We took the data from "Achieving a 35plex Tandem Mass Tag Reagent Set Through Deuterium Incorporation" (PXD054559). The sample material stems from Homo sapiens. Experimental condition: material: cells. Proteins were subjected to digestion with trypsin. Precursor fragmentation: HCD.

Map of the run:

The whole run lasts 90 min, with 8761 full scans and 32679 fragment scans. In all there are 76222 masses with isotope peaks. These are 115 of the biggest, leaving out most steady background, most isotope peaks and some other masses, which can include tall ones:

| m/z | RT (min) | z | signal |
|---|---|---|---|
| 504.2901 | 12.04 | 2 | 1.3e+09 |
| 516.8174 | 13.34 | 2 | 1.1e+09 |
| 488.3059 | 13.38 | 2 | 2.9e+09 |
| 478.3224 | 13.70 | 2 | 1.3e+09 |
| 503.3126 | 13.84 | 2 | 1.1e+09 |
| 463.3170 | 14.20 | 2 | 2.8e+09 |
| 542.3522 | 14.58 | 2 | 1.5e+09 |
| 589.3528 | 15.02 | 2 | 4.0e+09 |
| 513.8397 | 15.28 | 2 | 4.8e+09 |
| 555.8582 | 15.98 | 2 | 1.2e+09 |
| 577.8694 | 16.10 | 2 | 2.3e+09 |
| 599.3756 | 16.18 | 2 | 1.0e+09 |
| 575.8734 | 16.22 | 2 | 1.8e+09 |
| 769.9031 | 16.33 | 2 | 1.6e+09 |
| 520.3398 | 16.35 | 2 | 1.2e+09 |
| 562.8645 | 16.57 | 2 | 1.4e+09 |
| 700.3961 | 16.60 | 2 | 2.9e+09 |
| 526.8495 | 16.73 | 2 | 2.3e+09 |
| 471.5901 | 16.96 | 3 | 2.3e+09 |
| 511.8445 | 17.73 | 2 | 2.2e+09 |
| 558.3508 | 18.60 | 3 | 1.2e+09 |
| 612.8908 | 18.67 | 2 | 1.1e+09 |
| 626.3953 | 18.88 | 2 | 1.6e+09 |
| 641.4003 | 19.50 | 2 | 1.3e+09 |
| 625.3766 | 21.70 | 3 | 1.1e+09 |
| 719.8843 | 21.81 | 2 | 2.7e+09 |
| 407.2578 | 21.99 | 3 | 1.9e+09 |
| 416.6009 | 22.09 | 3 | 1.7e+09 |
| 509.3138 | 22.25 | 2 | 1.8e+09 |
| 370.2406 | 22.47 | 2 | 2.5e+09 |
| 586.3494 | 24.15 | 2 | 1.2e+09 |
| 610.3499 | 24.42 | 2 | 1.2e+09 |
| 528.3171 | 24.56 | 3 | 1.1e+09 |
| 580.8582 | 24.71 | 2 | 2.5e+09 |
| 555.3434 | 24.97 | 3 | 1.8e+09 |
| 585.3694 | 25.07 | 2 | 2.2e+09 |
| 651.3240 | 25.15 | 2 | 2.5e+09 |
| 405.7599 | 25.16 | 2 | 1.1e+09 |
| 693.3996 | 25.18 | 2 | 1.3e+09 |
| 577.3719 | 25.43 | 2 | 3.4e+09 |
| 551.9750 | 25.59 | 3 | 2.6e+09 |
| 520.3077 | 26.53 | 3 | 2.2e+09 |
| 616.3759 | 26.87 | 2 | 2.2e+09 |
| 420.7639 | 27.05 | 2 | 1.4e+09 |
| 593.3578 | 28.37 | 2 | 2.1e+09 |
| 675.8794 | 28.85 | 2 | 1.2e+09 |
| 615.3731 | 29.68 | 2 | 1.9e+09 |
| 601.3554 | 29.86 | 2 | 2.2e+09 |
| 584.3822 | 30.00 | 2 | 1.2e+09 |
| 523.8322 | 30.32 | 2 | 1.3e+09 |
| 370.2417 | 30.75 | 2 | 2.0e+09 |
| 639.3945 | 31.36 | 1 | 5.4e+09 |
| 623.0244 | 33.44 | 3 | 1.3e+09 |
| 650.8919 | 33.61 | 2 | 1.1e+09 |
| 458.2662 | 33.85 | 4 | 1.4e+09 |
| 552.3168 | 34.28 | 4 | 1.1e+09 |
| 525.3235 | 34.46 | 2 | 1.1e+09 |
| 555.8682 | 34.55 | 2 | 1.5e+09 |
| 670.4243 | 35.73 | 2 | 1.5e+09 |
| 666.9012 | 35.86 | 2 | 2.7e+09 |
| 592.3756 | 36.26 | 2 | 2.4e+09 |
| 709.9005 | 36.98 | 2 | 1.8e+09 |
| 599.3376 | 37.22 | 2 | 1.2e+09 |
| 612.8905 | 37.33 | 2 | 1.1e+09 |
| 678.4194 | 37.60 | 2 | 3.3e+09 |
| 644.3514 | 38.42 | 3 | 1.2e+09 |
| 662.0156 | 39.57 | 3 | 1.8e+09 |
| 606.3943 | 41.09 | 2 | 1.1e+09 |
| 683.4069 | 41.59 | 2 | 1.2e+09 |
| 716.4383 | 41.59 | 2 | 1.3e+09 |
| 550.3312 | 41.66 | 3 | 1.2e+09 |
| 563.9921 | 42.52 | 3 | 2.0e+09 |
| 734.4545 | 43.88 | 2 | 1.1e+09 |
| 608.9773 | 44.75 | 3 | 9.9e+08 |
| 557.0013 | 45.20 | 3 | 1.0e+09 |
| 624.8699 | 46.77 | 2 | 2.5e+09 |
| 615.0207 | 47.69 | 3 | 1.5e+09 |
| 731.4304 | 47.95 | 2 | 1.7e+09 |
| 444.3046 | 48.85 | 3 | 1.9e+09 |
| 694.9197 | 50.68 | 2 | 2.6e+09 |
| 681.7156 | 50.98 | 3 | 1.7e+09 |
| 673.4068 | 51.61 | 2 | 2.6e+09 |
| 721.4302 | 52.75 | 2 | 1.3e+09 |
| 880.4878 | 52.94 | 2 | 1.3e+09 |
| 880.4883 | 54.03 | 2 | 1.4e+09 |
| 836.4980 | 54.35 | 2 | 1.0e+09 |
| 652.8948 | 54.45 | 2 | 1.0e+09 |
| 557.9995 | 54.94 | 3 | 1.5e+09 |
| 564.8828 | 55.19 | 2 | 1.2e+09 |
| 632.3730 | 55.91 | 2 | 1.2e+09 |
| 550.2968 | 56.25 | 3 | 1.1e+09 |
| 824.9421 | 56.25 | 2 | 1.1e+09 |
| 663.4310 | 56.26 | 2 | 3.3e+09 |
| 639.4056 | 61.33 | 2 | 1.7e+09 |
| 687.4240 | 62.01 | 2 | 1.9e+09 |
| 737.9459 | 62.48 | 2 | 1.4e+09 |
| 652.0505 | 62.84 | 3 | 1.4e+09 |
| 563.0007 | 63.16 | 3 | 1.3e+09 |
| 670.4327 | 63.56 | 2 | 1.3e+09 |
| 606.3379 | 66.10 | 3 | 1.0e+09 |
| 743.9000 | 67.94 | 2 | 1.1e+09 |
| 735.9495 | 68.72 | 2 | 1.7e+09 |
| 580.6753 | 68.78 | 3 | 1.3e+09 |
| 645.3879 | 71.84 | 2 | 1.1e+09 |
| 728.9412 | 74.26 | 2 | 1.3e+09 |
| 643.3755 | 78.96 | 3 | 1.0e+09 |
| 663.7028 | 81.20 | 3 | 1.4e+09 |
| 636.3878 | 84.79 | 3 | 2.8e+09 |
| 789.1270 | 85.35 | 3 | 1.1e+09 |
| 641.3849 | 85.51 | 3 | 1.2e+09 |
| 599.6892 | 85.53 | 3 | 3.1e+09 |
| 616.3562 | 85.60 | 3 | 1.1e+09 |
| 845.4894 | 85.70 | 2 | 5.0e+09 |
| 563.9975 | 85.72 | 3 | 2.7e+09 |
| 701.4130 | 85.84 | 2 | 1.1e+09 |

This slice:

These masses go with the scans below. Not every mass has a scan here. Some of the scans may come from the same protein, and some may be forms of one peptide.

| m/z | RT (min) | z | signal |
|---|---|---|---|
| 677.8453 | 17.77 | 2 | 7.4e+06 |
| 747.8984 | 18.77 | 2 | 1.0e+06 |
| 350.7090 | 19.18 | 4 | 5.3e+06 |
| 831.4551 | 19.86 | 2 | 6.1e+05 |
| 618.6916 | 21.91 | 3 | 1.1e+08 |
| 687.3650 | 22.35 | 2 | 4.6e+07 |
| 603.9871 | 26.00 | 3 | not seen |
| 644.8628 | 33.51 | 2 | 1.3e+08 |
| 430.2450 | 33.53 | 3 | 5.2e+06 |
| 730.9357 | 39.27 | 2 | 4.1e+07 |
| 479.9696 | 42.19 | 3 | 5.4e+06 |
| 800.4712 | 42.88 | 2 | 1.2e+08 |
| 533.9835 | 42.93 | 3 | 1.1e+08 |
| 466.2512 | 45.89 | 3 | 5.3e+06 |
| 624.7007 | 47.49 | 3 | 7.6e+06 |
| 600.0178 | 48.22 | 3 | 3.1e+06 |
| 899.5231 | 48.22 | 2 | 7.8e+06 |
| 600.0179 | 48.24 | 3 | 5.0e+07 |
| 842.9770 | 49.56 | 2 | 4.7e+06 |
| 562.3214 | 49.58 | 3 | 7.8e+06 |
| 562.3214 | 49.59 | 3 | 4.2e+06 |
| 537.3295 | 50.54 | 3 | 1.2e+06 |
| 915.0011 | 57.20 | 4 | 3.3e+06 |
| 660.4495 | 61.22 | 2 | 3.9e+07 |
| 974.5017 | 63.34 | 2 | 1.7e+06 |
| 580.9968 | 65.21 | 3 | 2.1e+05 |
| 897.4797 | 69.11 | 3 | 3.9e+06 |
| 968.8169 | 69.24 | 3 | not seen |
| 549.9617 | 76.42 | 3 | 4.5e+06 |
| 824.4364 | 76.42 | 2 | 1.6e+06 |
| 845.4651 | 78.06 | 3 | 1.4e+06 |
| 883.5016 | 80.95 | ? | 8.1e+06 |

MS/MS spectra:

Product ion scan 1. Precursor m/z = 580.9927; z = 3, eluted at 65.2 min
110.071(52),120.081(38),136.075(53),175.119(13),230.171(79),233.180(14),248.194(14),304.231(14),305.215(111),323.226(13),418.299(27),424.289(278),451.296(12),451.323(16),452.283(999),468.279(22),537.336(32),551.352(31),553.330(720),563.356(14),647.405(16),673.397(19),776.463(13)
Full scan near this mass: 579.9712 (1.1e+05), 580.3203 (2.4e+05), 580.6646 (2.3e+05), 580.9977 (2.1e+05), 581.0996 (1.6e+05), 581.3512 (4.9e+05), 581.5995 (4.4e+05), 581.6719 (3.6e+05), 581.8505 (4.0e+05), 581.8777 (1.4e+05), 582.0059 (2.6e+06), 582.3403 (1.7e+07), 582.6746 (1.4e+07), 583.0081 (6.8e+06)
Hits: {"[TMTpro]-FVPAGYESALQVR": 0.90}
What each peak is: 175.119 y1, 673.397 y6, 452.283 b1, 551.352 b2, 776.463 b5, 424.289 a1, 120.081 imm(F), 136.075 imm(Y), 305.215 tag ion

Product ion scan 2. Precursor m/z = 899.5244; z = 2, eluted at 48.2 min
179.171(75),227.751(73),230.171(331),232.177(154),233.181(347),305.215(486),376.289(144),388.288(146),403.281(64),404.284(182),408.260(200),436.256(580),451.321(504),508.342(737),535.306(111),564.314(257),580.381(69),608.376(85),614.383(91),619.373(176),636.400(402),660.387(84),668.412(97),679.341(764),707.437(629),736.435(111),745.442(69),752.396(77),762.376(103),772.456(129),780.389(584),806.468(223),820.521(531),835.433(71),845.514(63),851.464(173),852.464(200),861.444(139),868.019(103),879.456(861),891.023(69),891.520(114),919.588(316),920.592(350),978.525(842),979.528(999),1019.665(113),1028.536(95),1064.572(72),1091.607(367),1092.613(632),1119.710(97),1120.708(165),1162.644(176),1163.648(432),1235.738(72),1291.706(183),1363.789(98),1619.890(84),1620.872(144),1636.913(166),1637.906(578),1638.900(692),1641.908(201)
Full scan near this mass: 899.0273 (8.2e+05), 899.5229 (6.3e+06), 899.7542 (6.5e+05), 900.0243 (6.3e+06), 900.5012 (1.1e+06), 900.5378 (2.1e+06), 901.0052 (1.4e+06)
Hits: {"[TMTpro]-MQDTVVLAQGK[TMTpro]": 0.99}
What each peak is: 451.321 y1, 508.342 y2, 636.400 y3, 707.437 y4, 820.521 y5, 919.588 y6, 1119.710 y8, 436.256 b1, 564.314 b2, 679.341 b3, 780.389 b4, 879.456 b5, 978.525 b6, 1091.607 b7, 1162.644 b8, 619.373 y3-NH3, 762.376 b4-H2O, 861.444 b5-H2O, 408.260 a1, 752.396 a4, 851.464 a5, 305.215 tag ion, 920.592 y6 isotope, 979.528 b6 isotope

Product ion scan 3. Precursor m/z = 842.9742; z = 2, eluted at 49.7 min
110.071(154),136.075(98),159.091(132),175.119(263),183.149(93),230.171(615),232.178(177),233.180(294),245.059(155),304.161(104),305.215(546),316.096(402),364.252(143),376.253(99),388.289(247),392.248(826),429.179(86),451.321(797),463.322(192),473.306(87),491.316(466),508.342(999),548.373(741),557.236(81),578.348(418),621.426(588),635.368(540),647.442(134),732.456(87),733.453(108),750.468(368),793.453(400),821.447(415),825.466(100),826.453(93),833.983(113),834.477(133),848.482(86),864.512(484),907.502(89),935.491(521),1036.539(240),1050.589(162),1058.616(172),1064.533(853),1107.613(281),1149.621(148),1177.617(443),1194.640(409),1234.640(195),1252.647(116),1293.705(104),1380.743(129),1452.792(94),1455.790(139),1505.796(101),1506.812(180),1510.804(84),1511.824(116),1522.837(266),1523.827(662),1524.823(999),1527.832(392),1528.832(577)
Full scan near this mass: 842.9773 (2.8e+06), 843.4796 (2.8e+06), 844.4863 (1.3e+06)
Hits: {"[TMTpro]-SVSGWNELGK[TMTpro]": 0.90}
What each peak is: 451.321 y1, 508.342 y2, 621.426 y3, 750.468 y4, 864.512 y5, 1050.589 y6, 1107.613 y7, 1194.640 y8, 1293.705 y9, 392.248 b1, 491.316 b2, 578.348 b3, 635.368 b4, 821.447 b5, 935.491 b6, 1064.533 b7, 1177.617 b8, 1234.640 b9, 732.456 y4-H2O, 473.306 b2-H2O, 364.252 a1, 463.322 a2, 793.453 a5, 907.502 a6, 1036.539 a7, 1149.621 a8, 159.091 imm(W), 305.215 tag ion

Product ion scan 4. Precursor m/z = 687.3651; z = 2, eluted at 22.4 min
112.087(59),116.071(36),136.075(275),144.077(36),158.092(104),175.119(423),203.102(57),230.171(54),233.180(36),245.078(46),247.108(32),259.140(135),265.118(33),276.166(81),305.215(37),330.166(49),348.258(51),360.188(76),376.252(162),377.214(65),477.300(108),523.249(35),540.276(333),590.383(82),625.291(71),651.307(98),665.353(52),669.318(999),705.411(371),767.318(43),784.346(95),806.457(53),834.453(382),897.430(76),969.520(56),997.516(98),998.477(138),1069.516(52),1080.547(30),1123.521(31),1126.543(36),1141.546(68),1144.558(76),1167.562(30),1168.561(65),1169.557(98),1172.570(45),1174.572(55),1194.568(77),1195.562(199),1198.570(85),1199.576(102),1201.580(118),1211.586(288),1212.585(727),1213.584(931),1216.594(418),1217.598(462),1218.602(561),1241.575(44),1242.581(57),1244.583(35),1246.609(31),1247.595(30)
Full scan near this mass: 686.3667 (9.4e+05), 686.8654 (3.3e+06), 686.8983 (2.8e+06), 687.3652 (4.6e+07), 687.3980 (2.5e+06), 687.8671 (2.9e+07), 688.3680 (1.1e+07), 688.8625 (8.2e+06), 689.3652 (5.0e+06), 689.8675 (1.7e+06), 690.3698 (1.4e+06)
Hits: {"[TMTpro]-ATLDEYTTR": 0.99}
What each peak is: 175.119 y1, 276.166 y2, 377.214 y3, 540.276 y4, 669.318 y5, 784.346 y6, 897.430 y7, 998.477 y8, 376.252 b1, 477.300 b2, 590.383 b3, 705.411 b4, 834.453 b5, 997.516 b6, 158.092 y1-NH3, 259.140 y2-NH3, 360.188 y3-NH3, 523.249 y4-NH3, 651.307 y5-H2O, 767.318 y6-NH3, 1080.547 b7-H2O, 348.258 a1, 806.457 a5, 969.520 a6, 203.102 int TT, 245.078 int DE, 247.108 int YT-H2O, 265.118 int YT, 330.166 int TLD, 112.087 imm(R-NH3), 136.075 imm(Y), 305.215 tag ion

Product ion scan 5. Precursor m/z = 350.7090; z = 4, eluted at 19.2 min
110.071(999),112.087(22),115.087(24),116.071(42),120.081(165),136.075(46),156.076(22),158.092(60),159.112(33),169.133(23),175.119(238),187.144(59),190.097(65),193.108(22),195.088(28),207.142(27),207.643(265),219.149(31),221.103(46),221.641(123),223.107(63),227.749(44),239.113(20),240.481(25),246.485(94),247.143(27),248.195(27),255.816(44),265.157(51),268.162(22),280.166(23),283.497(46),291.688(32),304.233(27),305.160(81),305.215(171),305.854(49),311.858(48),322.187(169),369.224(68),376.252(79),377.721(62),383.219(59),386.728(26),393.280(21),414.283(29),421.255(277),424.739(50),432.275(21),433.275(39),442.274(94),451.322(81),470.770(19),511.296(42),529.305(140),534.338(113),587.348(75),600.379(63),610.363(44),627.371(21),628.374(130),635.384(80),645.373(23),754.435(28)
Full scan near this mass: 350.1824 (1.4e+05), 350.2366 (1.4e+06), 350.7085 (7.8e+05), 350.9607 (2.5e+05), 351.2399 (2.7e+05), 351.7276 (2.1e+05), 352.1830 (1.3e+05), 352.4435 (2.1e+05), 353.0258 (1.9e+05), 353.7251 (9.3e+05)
Hits: {"[TMTpro]-HSVHTLVFR": 0.99}
What each peak is: 175.119 y1, 322.187 y2, 421.255 y3, 534.338 y4, 635.384 y5, 386.728 y6++, 442.274 b1, 221.641 b1++, 529.305 b2, 265.157 b2++, 628.374 b3, 383.219 b4++, 255.816 b4+++, 158.092 y1-NH3, 305.160 y2-NH3, 754.435 y6-H2O, 377.721 y6-H2O++, 470.770 y8-H2O++, 511.296 b2-H2O, 610.363 b3-H2O, 424.739 b5-H2O++, 414.283 a1, 600.379 a3, 219.149 int VF-CO, 221.103 int HT-H2O, 239.113 int HT, 247.143 int VF, 110.071 imm(H), 112.087 imm(R-NH3), 120.081 imm(F), 305.215 tag ion

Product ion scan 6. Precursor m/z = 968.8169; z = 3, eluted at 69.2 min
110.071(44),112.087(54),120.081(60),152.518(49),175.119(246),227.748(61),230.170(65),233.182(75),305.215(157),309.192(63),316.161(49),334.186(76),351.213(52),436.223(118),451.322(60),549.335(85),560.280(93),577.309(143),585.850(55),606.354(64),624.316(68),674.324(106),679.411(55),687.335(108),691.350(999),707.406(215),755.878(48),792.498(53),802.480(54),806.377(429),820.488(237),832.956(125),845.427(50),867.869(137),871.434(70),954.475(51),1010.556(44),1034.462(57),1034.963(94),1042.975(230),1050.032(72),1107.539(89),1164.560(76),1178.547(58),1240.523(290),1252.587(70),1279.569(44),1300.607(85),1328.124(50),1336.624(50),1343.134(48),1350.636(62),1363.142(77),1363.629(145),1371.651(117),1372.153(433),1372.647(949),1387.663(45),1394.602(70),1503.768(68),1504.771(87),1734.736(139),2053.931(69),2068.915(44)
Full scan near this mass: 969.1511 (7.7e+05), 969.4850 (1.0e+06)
Hits: {"[TMTpro]-PFGTLPPRPPGQDTSMDDNPFGTR": 0.90}
What each peak is: 175.119 y1, 577.309 y5, 691.350 y6, 806.377 y7, 1240.523 y11, 1734.736 y16, 867.869 y16++, 1042.975 y19++, 1178.547 y22++, 549.335 b2, 606.354 b3, 707.406 b4, 820.488 b5, 585.850 b8++, 832.956 b13++, 1050.032 b17++, 1107.539 b18++, 1164.560 b19++, 316.161 y3-NH3, 560.280 y5-NH3, 674.324 y6-NH3, 1034.462 y19-NH3++, 802.480 b5-H2O, 679.411 a4, 792.498 a5, 351.213 int PPR, 112.087 imm(R-NH3), 120.081 imm(F), 305.215 tag ion, 1034.963 y19-NH3++ isotope

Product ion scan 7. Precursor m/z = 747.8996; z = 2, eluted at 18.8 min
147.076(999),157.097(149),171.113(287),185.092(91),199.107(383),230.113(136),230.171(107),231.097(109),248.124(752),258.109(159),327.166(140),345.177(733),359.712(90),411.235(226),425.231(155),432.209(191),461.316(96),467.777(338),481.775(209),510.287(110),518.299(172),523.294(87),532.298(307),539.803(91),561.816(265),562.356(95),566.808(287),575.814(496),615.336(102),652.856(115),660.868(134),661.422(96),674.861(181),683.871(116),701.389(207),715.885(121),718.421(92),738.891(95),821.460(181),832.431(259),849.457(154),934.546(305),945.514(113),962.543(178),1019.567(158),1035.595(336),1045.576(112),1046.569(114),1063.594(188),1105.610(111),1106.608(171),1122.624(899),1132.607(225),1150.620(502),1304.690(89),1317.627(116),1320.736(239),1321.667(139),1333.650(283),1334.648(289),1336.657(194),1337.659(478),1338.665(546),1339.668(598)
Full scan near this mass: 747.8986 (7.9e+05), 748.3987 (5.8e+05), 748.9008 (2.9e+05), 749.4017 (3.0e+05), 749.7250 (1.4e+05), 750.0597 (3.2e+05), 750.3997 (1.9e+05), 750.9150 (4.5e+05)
Hits: {"[TMTpro]-REQMLTSPTQ": 0.99}
What each peak is: 147.076 y1, 248.124 y2, 345.177 y3, 432.209 y4, 461.316 b1, 718.421 b3, 849.457 b4, 962.543 b5, 481.775 b5++, 1063.594 b6, 532.298 b6++, 1150.620 b7, 575.814 b7++, 674.861 b9++, 230.113 y2-H2O, 231.097 y2-NH3, 327.166 y3-H2O, 701.389 b3-NH3, 832.431 b4-NH3, 945.514 b5-NH3, 1045.576 b6-H2O, 1046.569 b6-NH3, 523.294 b6-H2O++, 1132.607 b7-H2O, 566.808 b7-H2O++, 615.336 b8-H2O++, 821.460 a4, 934.546 a5, 1035.595 a6, 1122.624 a7, 738.891 precursor-H2O++, 157.097 int SP-CO, 171.113 int PT-CO, 185.092 int SP, 199.107 int PT, 258.109 int EQ

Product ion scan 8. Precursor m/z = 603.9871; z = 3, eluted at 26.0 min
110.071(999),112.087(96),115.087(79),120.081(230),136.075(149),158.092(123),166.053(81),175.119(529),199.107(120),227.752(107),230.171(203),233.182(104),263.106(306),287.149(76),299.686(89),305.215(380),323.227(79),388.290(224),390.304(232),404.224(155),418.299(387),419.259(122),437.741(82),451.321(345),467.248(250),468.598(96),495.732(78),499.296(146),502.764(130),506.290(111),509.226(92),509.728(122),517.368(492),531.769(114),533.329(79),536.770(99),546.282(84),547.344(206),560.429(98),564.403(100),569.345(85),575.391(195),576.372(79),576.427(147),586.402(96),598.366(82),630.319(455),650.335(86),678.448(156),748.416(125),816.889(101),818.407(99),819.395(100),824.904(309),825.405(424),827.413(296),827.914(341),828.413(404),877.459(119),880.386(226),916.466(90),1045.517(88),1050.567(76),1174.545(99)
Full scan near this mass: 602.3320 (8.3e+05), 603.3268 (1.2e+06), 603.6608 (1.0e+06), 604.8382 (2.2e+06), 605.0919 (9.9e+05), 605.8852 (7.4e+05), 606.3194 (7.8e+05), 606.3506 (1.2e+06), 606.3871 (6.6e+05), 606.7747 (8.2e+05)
Hits: {"[TMTpro]-NSLEEFRPEASAR": 0.99}
What each peak is: 175.119 y1, 404.224 y4, 630.319 y6, 467.248 y8++, 531.769 y9++, 419.259 b1, 506.290 b2, 748.416 b4, 877.459 b5, 158.092 y1-NH3, 916.466 y8-NH3, 1174.545 y10-NH3, 112.087 imm(R-NH3), 120.081 imm(F), 305.215 tag ion

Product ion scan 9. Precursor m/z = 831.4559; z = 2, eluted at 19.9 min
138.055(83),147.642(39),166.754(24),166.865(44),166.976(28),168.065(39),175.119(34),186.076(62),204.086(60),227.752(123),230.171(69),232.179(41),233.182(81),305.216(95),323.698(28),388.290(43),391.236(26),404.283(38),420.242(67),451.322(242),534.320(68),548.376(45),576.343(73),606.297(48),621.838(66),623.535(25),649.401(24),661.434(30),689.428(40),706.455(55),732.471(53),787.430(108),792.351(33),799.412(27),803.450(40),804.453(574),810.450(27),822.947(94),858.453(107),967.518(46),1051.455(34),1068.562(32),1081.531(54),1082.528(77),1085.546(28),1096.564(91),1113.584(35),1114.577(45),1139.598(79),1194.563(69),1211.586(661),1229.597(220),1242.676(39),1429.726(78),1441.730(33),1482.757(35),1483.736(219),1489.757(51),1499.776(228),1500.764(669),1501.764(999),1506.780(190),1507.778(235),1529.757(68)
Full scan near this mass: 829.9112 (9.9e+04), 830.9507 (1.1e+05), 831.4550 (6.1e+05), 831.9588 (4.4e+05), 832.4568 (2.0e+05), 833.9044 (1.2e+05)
Hits: {"[TMTpro]-DRLDYEDK[TMTpro]": 0.98}
What each peak is: 451.322 y1, 858.453 y4, 1242.676 y7, 621.838 y7++, 420.242 b1, 576.343 b2, 689.428 b3, 804.453 b4, 967.518 b5, 1096.564 b6, 1211.586 b7, 606.297 b7++, 1068.562 y6-H2O, 787.430 b4-NH3, 1194.563 b7-NH3, 661.434 a3, 822.947 precursor-NH3++, 305.216 tag ion

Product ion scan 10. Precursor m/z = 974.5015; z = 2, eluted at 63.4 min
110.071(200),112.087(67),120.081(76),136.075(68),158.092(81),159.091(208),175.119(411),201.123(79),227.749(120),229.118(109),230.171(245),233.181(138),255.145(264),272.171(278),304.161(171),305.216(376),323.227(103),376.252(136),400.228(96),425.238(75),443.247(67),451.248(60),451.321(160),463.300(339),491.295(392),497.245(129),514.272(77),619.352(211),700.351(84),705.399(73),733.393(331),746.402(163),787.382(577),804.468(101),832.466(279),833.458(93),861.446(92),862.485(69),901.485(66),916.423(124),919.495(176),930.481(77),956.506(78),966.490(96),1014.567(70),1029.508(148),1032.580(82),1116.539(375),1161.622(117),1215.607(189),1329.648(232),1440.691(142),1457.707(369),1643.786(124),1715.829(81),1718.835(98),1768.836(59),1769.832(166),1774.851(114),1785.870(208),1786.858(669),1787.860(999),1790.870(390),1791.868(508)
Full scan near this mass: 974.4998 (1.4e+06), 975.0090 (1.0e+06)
Hits: {"[TMTpro]-WQNVSLESWNQPR": 0.99}
What each peak is: 175.119 y1, 272.171 y2, 400.228 y3, 514.272 y4, 700.351 y5, 787.382 y6, 916.423 y7, 1029.508 y8, 1116.539 y9, 1215.607 y10, 1329.648 y11, 1457.707 y12, 491.295 b1, 619.352 b2, 733.393 b3, 832.466 b4, 919.495 b5, 1032.580 b6, 1161.622 b7, 158.092 y1-NH3, 255.145 y2-NH3, 497.245 y4-NH3, 1440.691 y12-NH3, 901.485 b5-H2O, 1014.567 b6-H2O, 463.300 a1, 705.399 a3, 804.468 a4, 201.123 int SL, 112.087 imm(R-NH3), 159.091 imm(W), 305.216 tag ion

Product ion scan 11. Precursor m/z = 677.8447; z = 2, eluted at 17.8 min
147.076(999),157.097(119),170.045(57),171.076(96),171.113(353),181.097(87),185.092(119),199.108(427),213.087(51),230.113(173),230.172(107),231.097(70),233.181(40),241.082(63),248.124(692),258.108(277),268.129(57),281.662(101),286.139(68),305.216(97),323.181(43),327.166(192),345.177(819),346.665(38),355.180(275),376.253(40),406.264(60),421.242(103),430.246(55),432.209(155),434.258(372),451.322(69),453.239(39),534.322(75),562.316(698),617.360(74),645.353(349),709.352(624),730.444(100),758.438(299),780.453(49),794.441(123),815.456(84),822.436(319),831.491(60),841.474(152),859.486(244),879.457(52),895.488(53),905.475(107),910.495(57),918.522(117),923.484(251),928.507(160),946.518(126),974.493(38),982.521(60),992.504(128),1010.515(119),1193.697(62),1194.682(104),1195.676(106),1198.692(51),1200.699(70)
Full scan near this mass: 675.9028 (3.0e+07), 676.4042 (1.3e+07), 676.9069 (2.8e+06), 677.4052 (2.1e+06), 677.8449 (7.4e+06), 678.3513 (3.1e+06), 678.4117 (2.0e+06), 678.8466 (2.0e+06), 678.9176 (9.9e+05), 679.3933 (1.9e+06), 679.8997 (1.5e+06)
Relative to scan 7, the neutral mass is about 140.11 Da lighter. The peaks in common include scan 7's y1, y2, y3 and y4. Shifted by that mass: scan 7's b4 to 709.352 (b3 here), b5 to 822.436 (b4 here), b6 to 923.484 (b5 here), b7 to 1010.515 (b6 here).
Hits: {"[TMTpro]-EQM[Oxidation]LTSPTQ": 0.99}
What each peak is: 147.076 y1, 248.124 y2, 345.177 y3, 432.209 y4, 434.258 b1, 562.316 b2, 709.352 b3, 822.436 b4, 923.484 b5, 1010.515 b6, 230.113 y2-H2O, 231.097 y2-NH3, 327.166 y3-H2O, 645.353 b3-CH4SO, 758.438 b4-CH4SO, 859.486 b5-CH4SO, 905.475 b5-H2O, 946.518 b6-CH4SO, 992.504 b6-H2O, 406.264 a1, 534.322 a2, 794.441 a4, 895.488 a5, 982.521 a6, 157.097 int SP-CO, 171.113 int PT-CO, 181.097 int PT-H2O, 185.092 int SP, 199.108 int PT, 268.129 int TSP-H2O, 286.139 int TSP, 305.216 tag ion

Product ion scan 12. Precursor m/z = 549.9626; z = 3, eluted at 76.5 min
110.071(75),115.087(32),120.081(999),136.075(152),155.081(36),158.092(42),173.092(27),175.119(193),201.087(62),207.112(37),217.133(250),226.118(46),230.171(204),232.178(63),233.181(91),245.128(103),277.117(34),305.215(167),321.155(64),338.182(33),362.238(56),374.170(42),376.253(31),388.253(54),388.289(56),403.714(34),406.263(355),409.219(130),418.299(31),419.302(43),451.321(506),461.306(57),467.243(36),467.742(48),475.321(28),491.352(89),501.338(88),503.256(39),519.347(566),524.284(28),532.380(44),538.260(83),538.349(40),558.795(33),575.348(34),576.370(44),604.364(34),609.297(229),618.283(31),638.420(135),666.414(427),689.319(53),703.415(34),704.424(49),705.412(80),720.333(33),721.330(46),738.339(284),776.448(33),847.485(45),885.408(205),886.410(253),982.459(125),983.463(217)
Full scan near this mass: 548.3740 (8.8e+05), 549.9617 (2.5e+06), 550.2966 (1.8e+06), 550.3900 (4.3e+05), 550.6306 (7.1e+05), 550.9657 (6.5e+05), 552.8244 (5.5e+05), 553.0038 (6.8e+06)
Hits: {"[TMTpro]-TLFPFEAEAYR": 0.99}
What each peak is: 175.119 y1, 338.182 y2, 409.219 y3, 538.260 y4, 609.297 y5, 738.339 y6, 885.408 y7, 982.459 y8, 406.263 b1, 519.347 b2, 666.414 b3, 158.092 y1-NH3, 321.155 y2-NH3, 720.333 y6-H2O, 501.338 b2-H2O, 491.352 a2, 638.420 a3, 173.092 int EA-CO, 201.087 int EA, 217.133 int FP-CO, 245.128 int FP, 277.117 int FE, 374.170 int PFE, 120.081 imm(F), 136.075 imm(Y), 305.215 tag ion

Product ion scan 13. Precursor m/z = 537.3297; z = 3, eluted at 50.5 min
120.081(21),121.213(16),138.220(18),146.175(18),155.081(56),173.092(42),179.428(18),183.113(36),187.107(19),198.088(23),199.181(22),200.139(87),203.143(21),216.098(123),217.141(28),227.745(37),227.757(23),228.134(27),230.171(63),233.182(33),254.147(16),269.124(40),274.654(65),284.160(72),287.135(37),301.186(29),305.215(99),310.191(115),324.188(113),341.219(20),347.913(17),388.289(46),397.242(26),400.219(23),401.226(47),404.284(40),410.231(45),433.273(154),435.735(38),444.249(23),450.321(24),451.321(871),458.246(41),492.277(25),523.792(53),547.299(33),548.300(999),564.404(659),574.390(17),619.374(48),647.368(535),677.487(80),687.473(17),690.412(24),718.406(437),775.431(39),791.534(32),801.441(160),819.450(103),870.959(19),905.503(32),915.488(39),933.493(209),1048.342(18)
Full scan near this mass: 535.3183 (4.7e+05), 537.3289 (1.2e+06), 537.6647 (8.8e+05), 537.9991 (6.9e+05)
Hits: {"[TMTpro]-QDVATNLLK[TMTpro]": 0.99}
What each peak is: 451.321 y1, 564.404 y2, 677.487 y3, 791.534 y4, 433.273 b1, 548.300 b2, 647.368 b3, 718.406 b4, 819.450 b5, 933.493 b6, 801.441 b5-H2O, 915.488 b6-H2O, 619.374 a3, 690.412 a4, 905.503 a6, 155.081 int AT-H2O, 173.092 int AT, 198.088 int TN-H2O, 200.139 int NL-CO, 216.098 int TN, 228.134 int NL, 269.124 int ATN-H2O, 287.135 int ATN, 341.219 int NLL, 400.219 int ATNL, 305.215 tag ion

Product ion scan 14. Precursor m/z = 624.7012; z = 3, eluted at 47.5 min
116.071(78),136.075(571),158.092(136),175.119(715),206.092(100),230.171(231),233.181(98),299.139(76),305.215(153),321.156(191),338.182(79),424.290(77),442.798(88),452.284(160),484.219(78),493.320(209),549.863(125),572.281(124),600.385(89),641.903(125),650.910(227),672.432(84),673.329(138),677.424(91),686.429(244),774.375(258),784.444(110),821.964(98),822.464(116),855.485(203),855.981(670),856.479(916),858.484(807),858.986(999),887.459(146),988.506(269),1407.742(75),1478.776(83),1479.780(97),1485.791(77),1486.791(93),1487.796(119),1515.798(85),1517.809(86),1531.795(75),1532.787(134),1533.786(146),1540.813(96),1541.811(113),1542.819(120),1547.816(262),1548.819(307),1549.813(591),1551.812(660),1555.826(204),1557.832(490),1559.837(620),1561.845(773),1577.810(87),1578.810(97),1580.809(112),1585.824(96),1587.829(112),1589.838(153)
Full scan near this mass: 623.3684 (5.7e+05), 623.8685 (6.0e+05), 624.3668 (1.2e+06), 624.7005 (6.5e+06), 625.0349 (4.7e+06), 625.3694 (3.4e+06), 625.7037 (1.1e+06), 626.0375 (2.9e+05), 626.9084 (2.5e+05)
Hits: {"[TMTpro]-FK[TMTpro]TITTAYYR": 0.99}
What each peak is: 175.119 y1, 338.182 y2, 572.281 y4, 673.329 y5, 774.375 y6, 887.459 y7, 988.506 y8, 452.284 b1, 442.798 b2++, 493.320 b3++, 549.863 b4++, 600.385 b5++, 650.910 b6++, 686.429 b7++, 158.092 y1-NH3, 321.156 y2-NH3, 484.219 y3-NH3, 641.903 b6-H2O++, 677.424 b7-H2O++, 424.290 a1, 136.075 imm(Y), 305.215 tag ion

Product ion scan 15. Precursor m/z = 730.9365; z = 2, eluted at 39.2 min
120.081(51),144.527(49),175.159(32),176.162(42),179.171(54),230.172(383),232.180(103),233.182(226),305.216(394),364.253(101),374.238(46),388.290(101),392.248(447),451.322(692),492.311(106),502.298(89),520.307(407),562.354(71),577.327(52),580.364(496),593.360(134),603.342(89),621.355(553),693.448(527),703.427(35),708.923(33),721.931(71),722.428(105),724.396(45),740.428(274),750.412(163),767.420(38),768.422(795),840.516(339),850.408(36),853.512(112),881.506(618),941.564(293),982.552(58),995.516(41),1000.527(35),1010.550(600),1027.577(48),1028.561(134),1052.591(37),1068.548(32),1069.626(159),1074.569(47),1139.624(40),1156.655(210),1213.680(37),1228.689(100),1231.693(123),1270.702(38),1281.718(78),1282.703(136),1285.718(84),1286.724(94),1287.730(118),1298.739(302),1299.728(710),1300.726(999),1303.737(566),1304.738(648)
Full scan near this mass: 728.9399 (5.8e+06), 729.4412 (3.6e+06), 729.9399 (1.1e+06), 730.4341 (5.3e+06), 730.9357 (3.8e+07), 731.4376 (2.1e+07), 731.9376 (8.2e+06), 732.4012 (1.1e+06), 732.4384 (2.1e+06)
Hits: {"[TMTpro]-SQTFLEK[TMTpro]": 0.99}
What each peak is: 451.322 y1, 580.364 y2, 693.448 y3, 840.516 y4, 941.564 y5, 1069.626 y6, 392.248 b1, 520.307 b2, 621.355 b3, 768.422 b4, 881.506 b5, 1010.550 b6, 562.354 y2-H2O, 1052.591 y6-NH3, 502.298 b2-H2O, 603.342 b3-H2O, 750.412 b4-H2O, 364.253 a1, 492.311 a2, 593.360 a3, 740.428 a4, 853.512 a5, 982.552 a6, 721.931 precursor-H2O++, 722.428 precursor-NH3++, 120.081 imm(F), 305.216 tag ion

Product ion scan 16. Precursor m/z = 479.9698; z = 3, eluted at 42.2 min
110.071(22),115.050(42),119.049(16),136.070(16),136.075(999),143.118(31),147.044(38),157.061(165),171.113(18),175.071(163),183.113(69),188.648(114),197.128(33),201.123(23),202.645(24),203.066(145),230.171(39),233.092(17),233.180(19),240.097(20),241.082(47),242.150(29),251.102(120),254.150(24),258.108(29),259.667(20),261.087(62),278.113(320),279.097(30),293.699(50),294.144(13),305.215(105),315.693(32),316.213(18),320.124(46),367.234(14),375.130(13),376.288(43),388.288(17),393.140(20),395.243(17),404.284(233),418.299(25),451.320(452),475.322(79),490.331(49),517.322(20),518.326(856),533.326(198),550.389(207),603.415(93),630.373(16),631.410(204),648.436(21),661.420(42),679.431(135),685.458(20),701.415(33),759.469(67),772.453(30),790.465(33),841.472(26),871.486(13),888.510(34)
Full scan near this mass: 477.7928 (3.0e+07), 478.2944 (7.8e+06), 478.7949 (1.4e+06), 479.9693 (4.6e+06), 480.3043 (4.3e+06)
Hits: {"[TMTpro]-VNLQEVK[TMTpro]": 0.99}
What each peak is: 451.320 y1, 550.389 y2, 679.431 y3, 404.284 b1, 518.326 b2, 631.410 b3, 759.469 b4, 888.510 b5, 661.420 y3-H2O, 790.465 y4-NH3, 395.243 y4-H2O++, 871.486 b5-NH3, 376.288 a1, 490.331 a2, 603.415 a3, 240.097 int QE-H2O, 242.150 int LQ, 258.108 int QE, 305.215 tag ion

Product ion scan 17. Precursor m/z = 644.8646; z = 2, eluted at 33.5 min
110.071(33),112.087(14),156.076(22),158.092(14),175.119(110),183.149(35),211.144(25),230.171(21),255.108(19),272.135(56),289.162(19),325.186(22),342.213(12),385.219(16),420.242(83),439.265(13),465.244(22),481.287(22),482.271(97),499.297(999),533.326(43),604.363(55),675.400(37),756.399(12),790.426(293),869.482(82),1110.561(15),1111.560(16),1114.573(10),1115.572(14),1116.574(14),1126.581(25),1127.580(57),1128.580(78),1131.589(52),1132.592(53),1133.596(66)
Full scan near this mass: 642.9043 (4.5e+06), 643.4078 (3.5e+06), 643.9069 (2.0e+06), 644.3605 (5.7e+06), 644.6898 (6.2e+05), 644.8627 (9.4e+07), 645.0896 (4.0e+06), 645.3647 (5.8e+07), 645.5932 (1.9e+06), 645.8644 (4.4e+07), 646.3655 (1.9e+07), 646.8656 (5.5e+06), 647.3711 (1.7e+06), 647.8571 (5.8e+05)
Hits: {"[TMTpro]-DLAADPLNR": 0.99}
What each peak is: 175.119 y1, 289.162 y2, 499.297 y4, 756.399 y7, 869.482 y8, 420.242 b1, 533.326 b2, 604.363 b3, 675.400 b4, 790.426 b5, 158.092 y1-NH3, 272.135 y2-NH3, 385.219 y3-NH3, 481.287 y4-H2O, 482.271 y4-NH3, 183.149 int PL-CO, 211.144 int PL, 325.186 int PLN, 112.087 imm(R-NH3)

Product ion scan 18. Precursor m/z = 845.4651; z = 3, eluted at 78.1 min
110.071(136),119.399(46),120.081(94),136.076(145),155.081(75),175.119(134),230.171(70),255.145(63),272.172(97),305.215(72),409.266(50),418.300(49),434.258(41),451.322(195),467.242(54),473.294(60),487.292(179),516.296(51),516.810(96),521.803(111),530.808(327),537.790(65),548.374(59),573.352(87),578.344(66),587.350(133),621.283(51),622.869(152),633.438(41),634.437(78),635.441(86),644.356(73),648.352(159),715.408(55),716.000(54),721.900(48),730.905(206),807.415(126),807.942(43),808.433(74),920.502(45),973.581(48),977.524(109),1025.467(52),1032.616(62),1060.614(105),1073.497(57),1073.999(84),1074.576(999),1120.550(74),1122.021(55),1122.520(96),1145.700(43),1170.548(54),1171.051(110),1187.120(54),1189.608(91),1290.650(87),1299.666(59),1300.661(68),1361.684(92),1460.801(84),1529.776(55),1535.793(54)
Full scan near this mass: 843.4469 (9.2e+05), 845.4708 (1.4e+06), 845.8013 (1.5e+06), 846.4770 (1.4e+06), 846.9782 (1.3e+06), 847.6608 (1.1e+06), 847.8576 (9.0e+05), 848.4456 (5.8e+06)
Hits: {"[TMTpro]-RAEALQSIATDPGLYQMLPR": 0.99}
What each peak is: 175.119 y1, 272.172 y2, 516.296 y4, 644.356 y5, 807.415 y6, 920.502 y7, 977.524 y8, 1074.576 y9, 537.790 y9++, 1189.608 y10, 1290.650 y11, 1361.684 y12, 973.581 b6, 487.292 b6++, 1060.614 b7, 530.808 b7++, 587.350 b8++, 622.869 b9++, 1460.801 b11, 730.905 b11++, 807.942 b13++, 255.145 y2-NH3, 715.408 b4-NH3, 521.803 b7-H2O++, 578.344 b8-H2O++, 721.900 b11-H2O++, 1032.616 a7, 155.081 int PG, 136.076 imm(Y), 305.215 tag ion

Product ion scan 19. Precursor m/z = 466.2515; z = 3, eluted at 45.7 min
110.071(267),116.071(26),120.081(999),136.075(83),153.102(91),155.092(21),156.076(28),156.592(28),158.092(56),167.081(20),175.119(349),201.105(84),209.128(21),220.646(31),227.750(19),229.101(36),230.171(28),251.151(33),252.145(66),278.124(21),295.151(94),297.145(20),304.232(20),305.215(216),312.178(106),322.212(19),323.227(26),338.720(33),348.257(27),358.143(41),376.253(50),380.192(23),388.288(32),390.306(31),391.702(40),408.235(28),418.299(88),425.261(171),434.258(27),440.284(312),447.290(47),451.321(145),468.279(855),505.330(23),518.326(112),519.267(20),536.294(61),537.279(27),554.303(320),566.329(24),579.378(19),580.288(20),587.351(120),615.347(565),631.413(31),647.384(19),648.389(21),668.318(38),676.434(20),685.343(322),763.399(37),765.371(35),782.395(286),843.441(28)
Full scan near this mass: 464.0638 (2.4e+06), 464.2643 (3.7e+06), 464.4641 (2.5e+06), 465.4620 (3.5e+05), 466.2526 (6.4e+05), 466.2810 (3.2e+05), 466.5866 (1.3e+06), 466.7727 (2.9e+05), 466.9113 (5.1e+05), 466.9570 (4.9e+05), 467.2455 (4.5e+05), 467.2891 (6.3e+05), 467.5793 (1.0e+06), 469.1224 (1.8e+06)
Hits: {"[TMTpro]-YFPMELHR": 0.99}
What each peak is: 175.119 y1, 312.178 y2, 156.592 y2++, 425.261 y3, 554.303 y4, 685.343 y5, 782.395 y6, 391.702 y6++, 468.279 b1, 615.347 b2, 843.441 b4, 158.092 y1-NH3, 295.151 y2-NH3, 408.235 y3-NH3, 536.294 y4-H2O, 537.279 y4-NH3, 668.318 y5-NH3, 765.371 y6-NH3, 440.284 a1, 587.351 a2, 201.105 int PM-CO, 229.101 int PM, 251.151 int LH, 358.143 int PME, 380.192 int ELH, 110.071 imm(H), 120.081 imm(F), 136.075 imm(Y), 305.215 tag ion

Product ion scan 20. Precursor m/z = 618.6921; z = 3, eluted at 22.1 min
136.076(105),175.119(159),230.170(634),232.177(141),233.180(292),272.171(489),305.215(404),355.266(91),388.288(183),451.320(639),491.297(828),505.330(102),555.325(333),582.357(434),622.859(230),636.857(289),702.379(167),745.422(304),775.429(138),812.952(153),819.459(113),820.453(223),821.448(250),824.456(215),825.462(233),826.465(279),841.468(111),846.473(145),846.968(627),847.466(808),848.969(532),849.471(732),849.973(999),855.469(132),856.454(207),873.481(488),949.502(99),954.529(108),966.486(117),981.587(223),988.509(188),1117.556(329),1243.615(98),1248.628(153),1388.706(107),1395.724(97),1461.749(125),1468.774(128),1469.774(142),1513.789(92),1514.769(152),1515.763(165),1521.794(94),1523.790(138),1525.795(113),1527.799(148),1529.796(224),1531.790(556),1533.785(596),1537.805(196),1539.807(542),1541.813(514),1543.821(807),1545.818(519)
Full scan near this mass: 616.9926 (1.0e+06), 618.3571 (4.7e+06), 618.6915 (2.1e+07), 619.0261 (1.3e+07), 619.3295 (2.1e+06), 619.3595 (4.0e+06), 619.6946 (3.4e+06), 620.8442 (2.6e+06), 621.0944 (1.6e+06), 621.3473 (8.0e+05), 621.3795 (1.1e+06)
Hits: {"[TMTpro]-K[TMTpro]EDQYMK[TMTpro]": 0.99}
What each peak is: 451.320 y1, 582.357 y2, 745.422 y3, 873.481 y4, 988.509 y5, 1117.556 y6, 981.587 b3, 491.297 b3++, 555.325 b4++, 636.857 b5++, 702.379 b6++, 855.469 y4-H2O, 856.454 y4-NH3, 136.076 imm(Y), 305.215 tag ion

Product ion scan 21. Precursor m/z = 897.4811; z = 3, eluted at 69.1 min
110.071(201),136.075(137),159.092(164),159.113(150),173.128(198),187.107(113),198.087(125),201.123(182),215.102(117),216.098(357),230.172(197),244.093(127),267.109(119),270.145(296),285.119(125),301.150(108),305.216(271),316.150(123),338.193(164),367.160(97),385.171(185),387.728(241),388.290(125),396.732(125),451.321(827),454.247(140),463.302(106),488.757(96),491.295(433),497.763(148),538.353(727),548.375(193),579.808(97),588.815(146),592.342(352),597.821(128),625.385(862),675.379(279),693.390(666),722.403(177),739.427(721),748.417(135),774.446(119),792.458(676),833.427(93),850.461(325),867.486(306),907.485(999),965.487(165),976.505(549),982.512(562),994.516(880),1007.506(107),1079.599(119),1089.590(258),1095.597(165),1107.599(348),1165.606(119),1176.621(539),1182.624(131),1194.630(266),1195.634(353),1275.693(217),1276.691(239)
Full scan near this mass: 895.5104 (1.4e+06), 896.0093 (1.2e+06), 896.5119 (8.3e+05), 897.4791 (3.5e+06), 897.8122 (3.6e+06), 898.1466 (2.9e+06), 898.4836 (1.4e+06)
Hits: {"[TMTpro]-WTTVDSISVNTSLDQNSSK[TMTpro]": 0.99}
What each peak is: 451.321 y1, 538.353 y2, 625.385 y3, 739.427 y4, 867.486 y5, 982.512 y6, 1095.597 y7, 1182.624 y8, 491.295 b1, 592.342 b2, 693.390 b3, 792.458 b4, 907.485 b5, 994.516 b6, 1107.599 b7, 1194.630 b8, 722.403 y4-NH3, 850.461 y5-NH3, 965.487 y6-NH3, 1165.606 y8-NH3, 675.379 b3-H2O, 774.446 b4-H2O, 976.505 b6-H2O, 1089.590 b7-H2O, 1176.621 b8-H2O, 1275.693 b9-H2O, 463.302 a1, 1079.599 a7, 159.113 int SV-CO, 173.128 int TV-CO, 187.107 int SV, 198.087 int NT-H2O, 201.123 int TV, 215.102 int VD, 216.098 int NT, 244.093 int DQ, 301.150 int SVN, 316.150 int TVD, 159.092 imm(W), 305.216 tag ion, 1195.634 b8 isotope, 1276.691 b9-H2O isotope

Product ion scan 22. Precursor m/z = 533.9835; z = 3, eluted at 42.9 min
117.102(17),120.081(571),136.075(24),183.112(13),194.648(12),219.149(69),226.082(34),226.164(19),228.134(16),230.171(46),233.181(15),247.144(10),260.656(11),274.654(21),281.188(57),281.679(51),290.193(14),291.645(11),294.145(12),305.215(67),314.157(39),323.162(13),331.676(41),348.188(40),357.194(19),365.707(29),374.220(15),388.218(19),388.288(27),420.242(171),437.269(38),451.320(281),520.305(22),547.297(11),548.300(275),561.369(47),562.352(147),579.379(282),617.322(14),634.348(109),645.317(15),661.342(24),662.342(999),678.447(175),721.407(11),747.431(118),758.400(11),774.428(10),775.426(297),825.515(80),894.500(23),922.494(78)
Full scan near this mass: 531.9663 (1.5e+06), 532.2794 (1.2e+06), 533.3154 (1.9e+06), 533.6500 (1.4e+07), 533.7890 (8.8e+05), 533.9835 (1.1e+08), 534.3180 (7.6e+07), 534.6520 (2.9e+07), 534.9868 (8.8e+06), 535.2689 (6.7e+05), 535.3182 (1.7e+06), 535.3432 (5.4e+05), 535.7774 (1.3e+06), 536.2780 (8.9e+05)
Hits: {"[TMTpro]-DQNIFVQK[TMTpro]": 0.99}
What each peak is: 451.320 y1, 226.164 y1++, 579.379 y2, 290.193 y2++, 678.447 y3, 825.515 y4, 420.242 b1, 548.300 b2, 662.342 b3, 775.426 b4, 922.494 b5, 561.369 y2-H2O, 562.352 y2-NH3, 281.679 y2-NH3++, 645.317 b3-NH3, 758.400 b4-NH3, 520.305 a2, 634.348 a3, 747.431 a4, 894.500 a5, 219.149 int FV-CO, 228.134 int NI, 247.144 int FV, 120.081 imm(F), 305.215 tag ion

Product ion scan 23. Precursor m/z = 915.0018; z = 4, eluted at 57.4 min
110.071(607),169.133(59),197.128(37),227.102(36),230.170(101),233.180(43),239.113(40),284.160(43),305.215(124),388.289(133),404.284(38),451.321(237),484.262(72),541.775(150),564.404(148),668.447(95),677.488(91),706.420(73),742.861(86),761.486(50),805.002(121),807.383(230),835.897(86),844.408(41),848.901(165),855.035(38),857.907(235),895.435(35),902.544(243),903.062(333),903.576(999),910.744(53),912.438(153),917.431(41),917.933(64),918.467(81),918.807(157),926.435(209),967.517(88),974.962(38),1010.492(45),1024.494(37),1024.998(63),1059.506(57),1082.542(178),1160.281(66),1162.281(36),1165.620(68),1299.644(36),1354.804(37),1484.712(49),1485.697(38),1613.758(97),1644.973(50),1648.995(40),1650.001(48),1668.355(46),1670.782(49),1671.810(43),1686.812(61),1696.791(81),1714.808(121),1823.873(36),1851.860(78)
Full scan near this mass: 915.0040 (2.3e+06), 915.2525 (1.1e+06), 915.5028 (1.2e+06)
Hits: {"[TMTpro]-VYREDDTATEETHPVSWK[TMTpro]PEIIK[TMTpro] isolated at M+1": 0.99}
What each peak is: 451.321 y1, 564.404 y2, 677.488 y3, 903.576 y5, 668.447 y6++, 761.486 y7++, 805.002 y8++, 903.062 y10++, 404.284 b1, 967.517 b5, 484.262 b5++, 1082.542 b6, 541.775 b6++, 1484.712 b10, 742.861 b10++, 1613.758 b11, 807.383 b11++, 1714.808 b12, 857.907 b12++, 1851.860 b13, 926.435 b13++, 974.962 b14++, 1024.494 b15++, 918.467 b18+++, 706.420 b3-NH3, 1696.791 b12-H2O, 848.901 b12-H2O++, 917.431 b13-H2O++, 1059.506 b16-NH3++, 1686.812 a12, 1823.873 a13, 169.133 int PV-CO, 197.128 int PV, 227.102 int PE, 239.113 int TH, 284.160 int PVS, 902.544 int PVSWK[TMTpro], 110.071 imm(H), 305.215 tag ion, 917.933 b13-H2O++ isotope, 918.807 b18+++ isotope, 1024.998 b15++ isotope

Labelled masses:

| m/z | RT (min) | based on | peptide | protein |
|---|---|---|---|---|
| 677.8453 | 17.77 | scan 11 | [TMTpro]-EQM[Oxidation]LTSPTQ | AGK |
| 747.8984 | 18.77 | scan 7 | [TMTpro]-REQMLTSPTQ | AGK |
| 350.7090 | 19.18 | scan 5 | [TMTpro]-HSVHTLVFR | PLRG1 |
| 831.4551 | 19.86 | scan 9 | [TMTpro]-DRLDYEDK[TMTpro] | PPFIBP1 |
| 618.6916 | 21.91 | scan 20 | [TMTpro]-K[TMTpro]EDQYMK[TMTpro] | BLVRA |
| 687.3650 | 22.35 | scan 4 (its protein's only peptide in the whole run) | [TMTpro]-ATLDEYTTR | NRF1 (rests on one peptide) |
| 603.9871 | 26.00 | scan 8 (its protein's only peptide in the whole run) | [TMTpro]-NSLEEFRPEASAR | TMCC3 (rests on one peptide) |
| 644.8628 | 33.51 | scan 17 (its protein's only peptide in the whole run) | [TMTpro]-DLAADPLNR | ARMC1 (rests on one peptide) |
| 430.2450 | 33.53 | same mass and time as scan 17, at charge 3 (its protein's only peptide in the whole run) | [TMTpro]-DLAADPLNR | ARMC1 (rests on one peptide) |
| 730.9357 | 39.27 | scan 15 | [TMTpro]-SQTFLEK[TMTpro] | TOR1AIP1 |
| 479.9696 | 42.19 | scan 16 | [TMTpro]-VNLQEVK[TMTpro] | WDR11 |
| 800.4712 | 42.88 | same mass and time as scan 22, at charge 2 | [TMTpro]-DQNIFVQK[TMTpro] | BLVRA |
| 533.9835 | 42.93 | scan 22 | [TMTpro]-DQNIFVQK[TMTpro] | BLVRA |
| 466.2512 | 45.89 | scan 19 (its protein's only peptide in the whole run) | [TMTpro]-YFPMELHR | HMOX2 (rests on one peptide) |
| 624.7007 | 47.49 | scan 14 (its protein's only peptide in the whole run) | [TMTpro]-FK[TMTpro]TITTAYYR | RAB13 (rests on one peptide) |
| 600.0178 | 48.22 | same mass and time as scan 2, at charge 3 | [TMTpro]-MQDTVVLAQGK[TMTpro] | PPFIBP1 |
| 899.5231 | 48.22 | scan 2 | [TMTpro]-MQDTVVLAQGK[TMTpro] | PPFIBP1 |
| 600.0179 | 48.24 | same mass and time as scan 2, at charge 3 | [TMTpro]-MQDTVVLAQGK[TMTpro] | PPFIBP1 |
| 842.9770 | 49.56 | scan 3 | [TMTpro]-SVSGWNELGK[TMTpro] | TNRC6A |
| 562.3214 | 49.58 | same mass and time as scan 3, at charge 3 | [TMTpro]-SVSGWNELGK[TMTpro] | TNRC6A |
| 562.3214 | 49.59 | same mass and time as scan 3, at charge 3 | [TMTpro]-SVSGWNELGK[TMTpro] | TNRC6A |
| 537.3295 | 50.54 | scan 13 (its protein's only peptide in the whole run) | [TMTpro]-QDVATNLLK[TMTpro] | RASA4 (or a close relative) (rests on one peptide) |
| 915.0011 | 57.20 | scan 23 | [TMTpro]-VYREDDTATEETHPVSWK[TMTpro]PEIIK[TMTpro] isolated at M+1 | PLRG1 |
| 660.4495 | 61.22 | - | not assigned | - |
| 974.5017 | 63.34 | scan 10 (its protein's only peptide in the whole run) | [TMTpro]-WQNVSLESWNQPR | JCAD (rests on one peptide) |
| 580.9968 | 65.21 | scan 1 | [TMTpro]-FVPAGYESALQVR | ATR |
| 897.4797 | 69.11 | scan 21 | [TMTpro]-WTTVDSISVNTSLDQNSSK[TMTpro] | TNRC6A |
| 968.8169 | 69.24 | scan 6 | [TMTpro]-PFGTLPPRPPGQDTSMDDNPFGTR | PPFIBP1 |
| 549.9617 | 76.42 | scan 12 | [TMTpro]-TLFPFEAEAYR | ATR |
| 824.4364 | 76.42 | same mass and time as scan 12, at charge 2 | [TMTpro]-TLFPFEAEAYR | ATR |
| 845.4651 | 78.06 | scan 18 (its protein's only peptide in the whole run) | [TMTpro]-RAEALQSIATDPGLYQMLPR | TAF6 (rests on one peptide) |
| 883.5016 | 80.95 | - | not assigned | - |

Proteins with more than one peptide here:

- Scans 1 and 12: 2 peptides of Serine/threonine-protein kinase ATR (ATR, Q13535). These scans cover residues 301-311 and 356-368 of its 2644 residues.
- Scans 2, 6 and 9: 3 peptides of Liprin-beta-1 (PPFIBP1, Q86W92). These scans cover residues 189-196, 339-349 and 496-519 of its 1011 residues.
- Scans 3 and 21: 2 peptides of Trinucleotide repeat-containing gene 6A protein (TNRC6A, Q8NDV7). These scans cover residues 883-892 and 1538-1556 of its 1962 residues.
- Scans 5 and 23: 2 peptides of Pleiotropic regulator 1 (PLRG1, O43660). These scans cover residues 8-16 and 488-510 of its 514 residues.
- Scans 7 and 11: 2 peptides of Acylglycerol kinase, mitochondrial (AGK, Q53H12). These scans cover residues 413-422 of its 422 residues.
- Scans 20 and 22: 2 peptides of Biliverdin reductase A (BLVRA, P53004). These scans cover residues 194-200 and 254-261 of its 296 residues.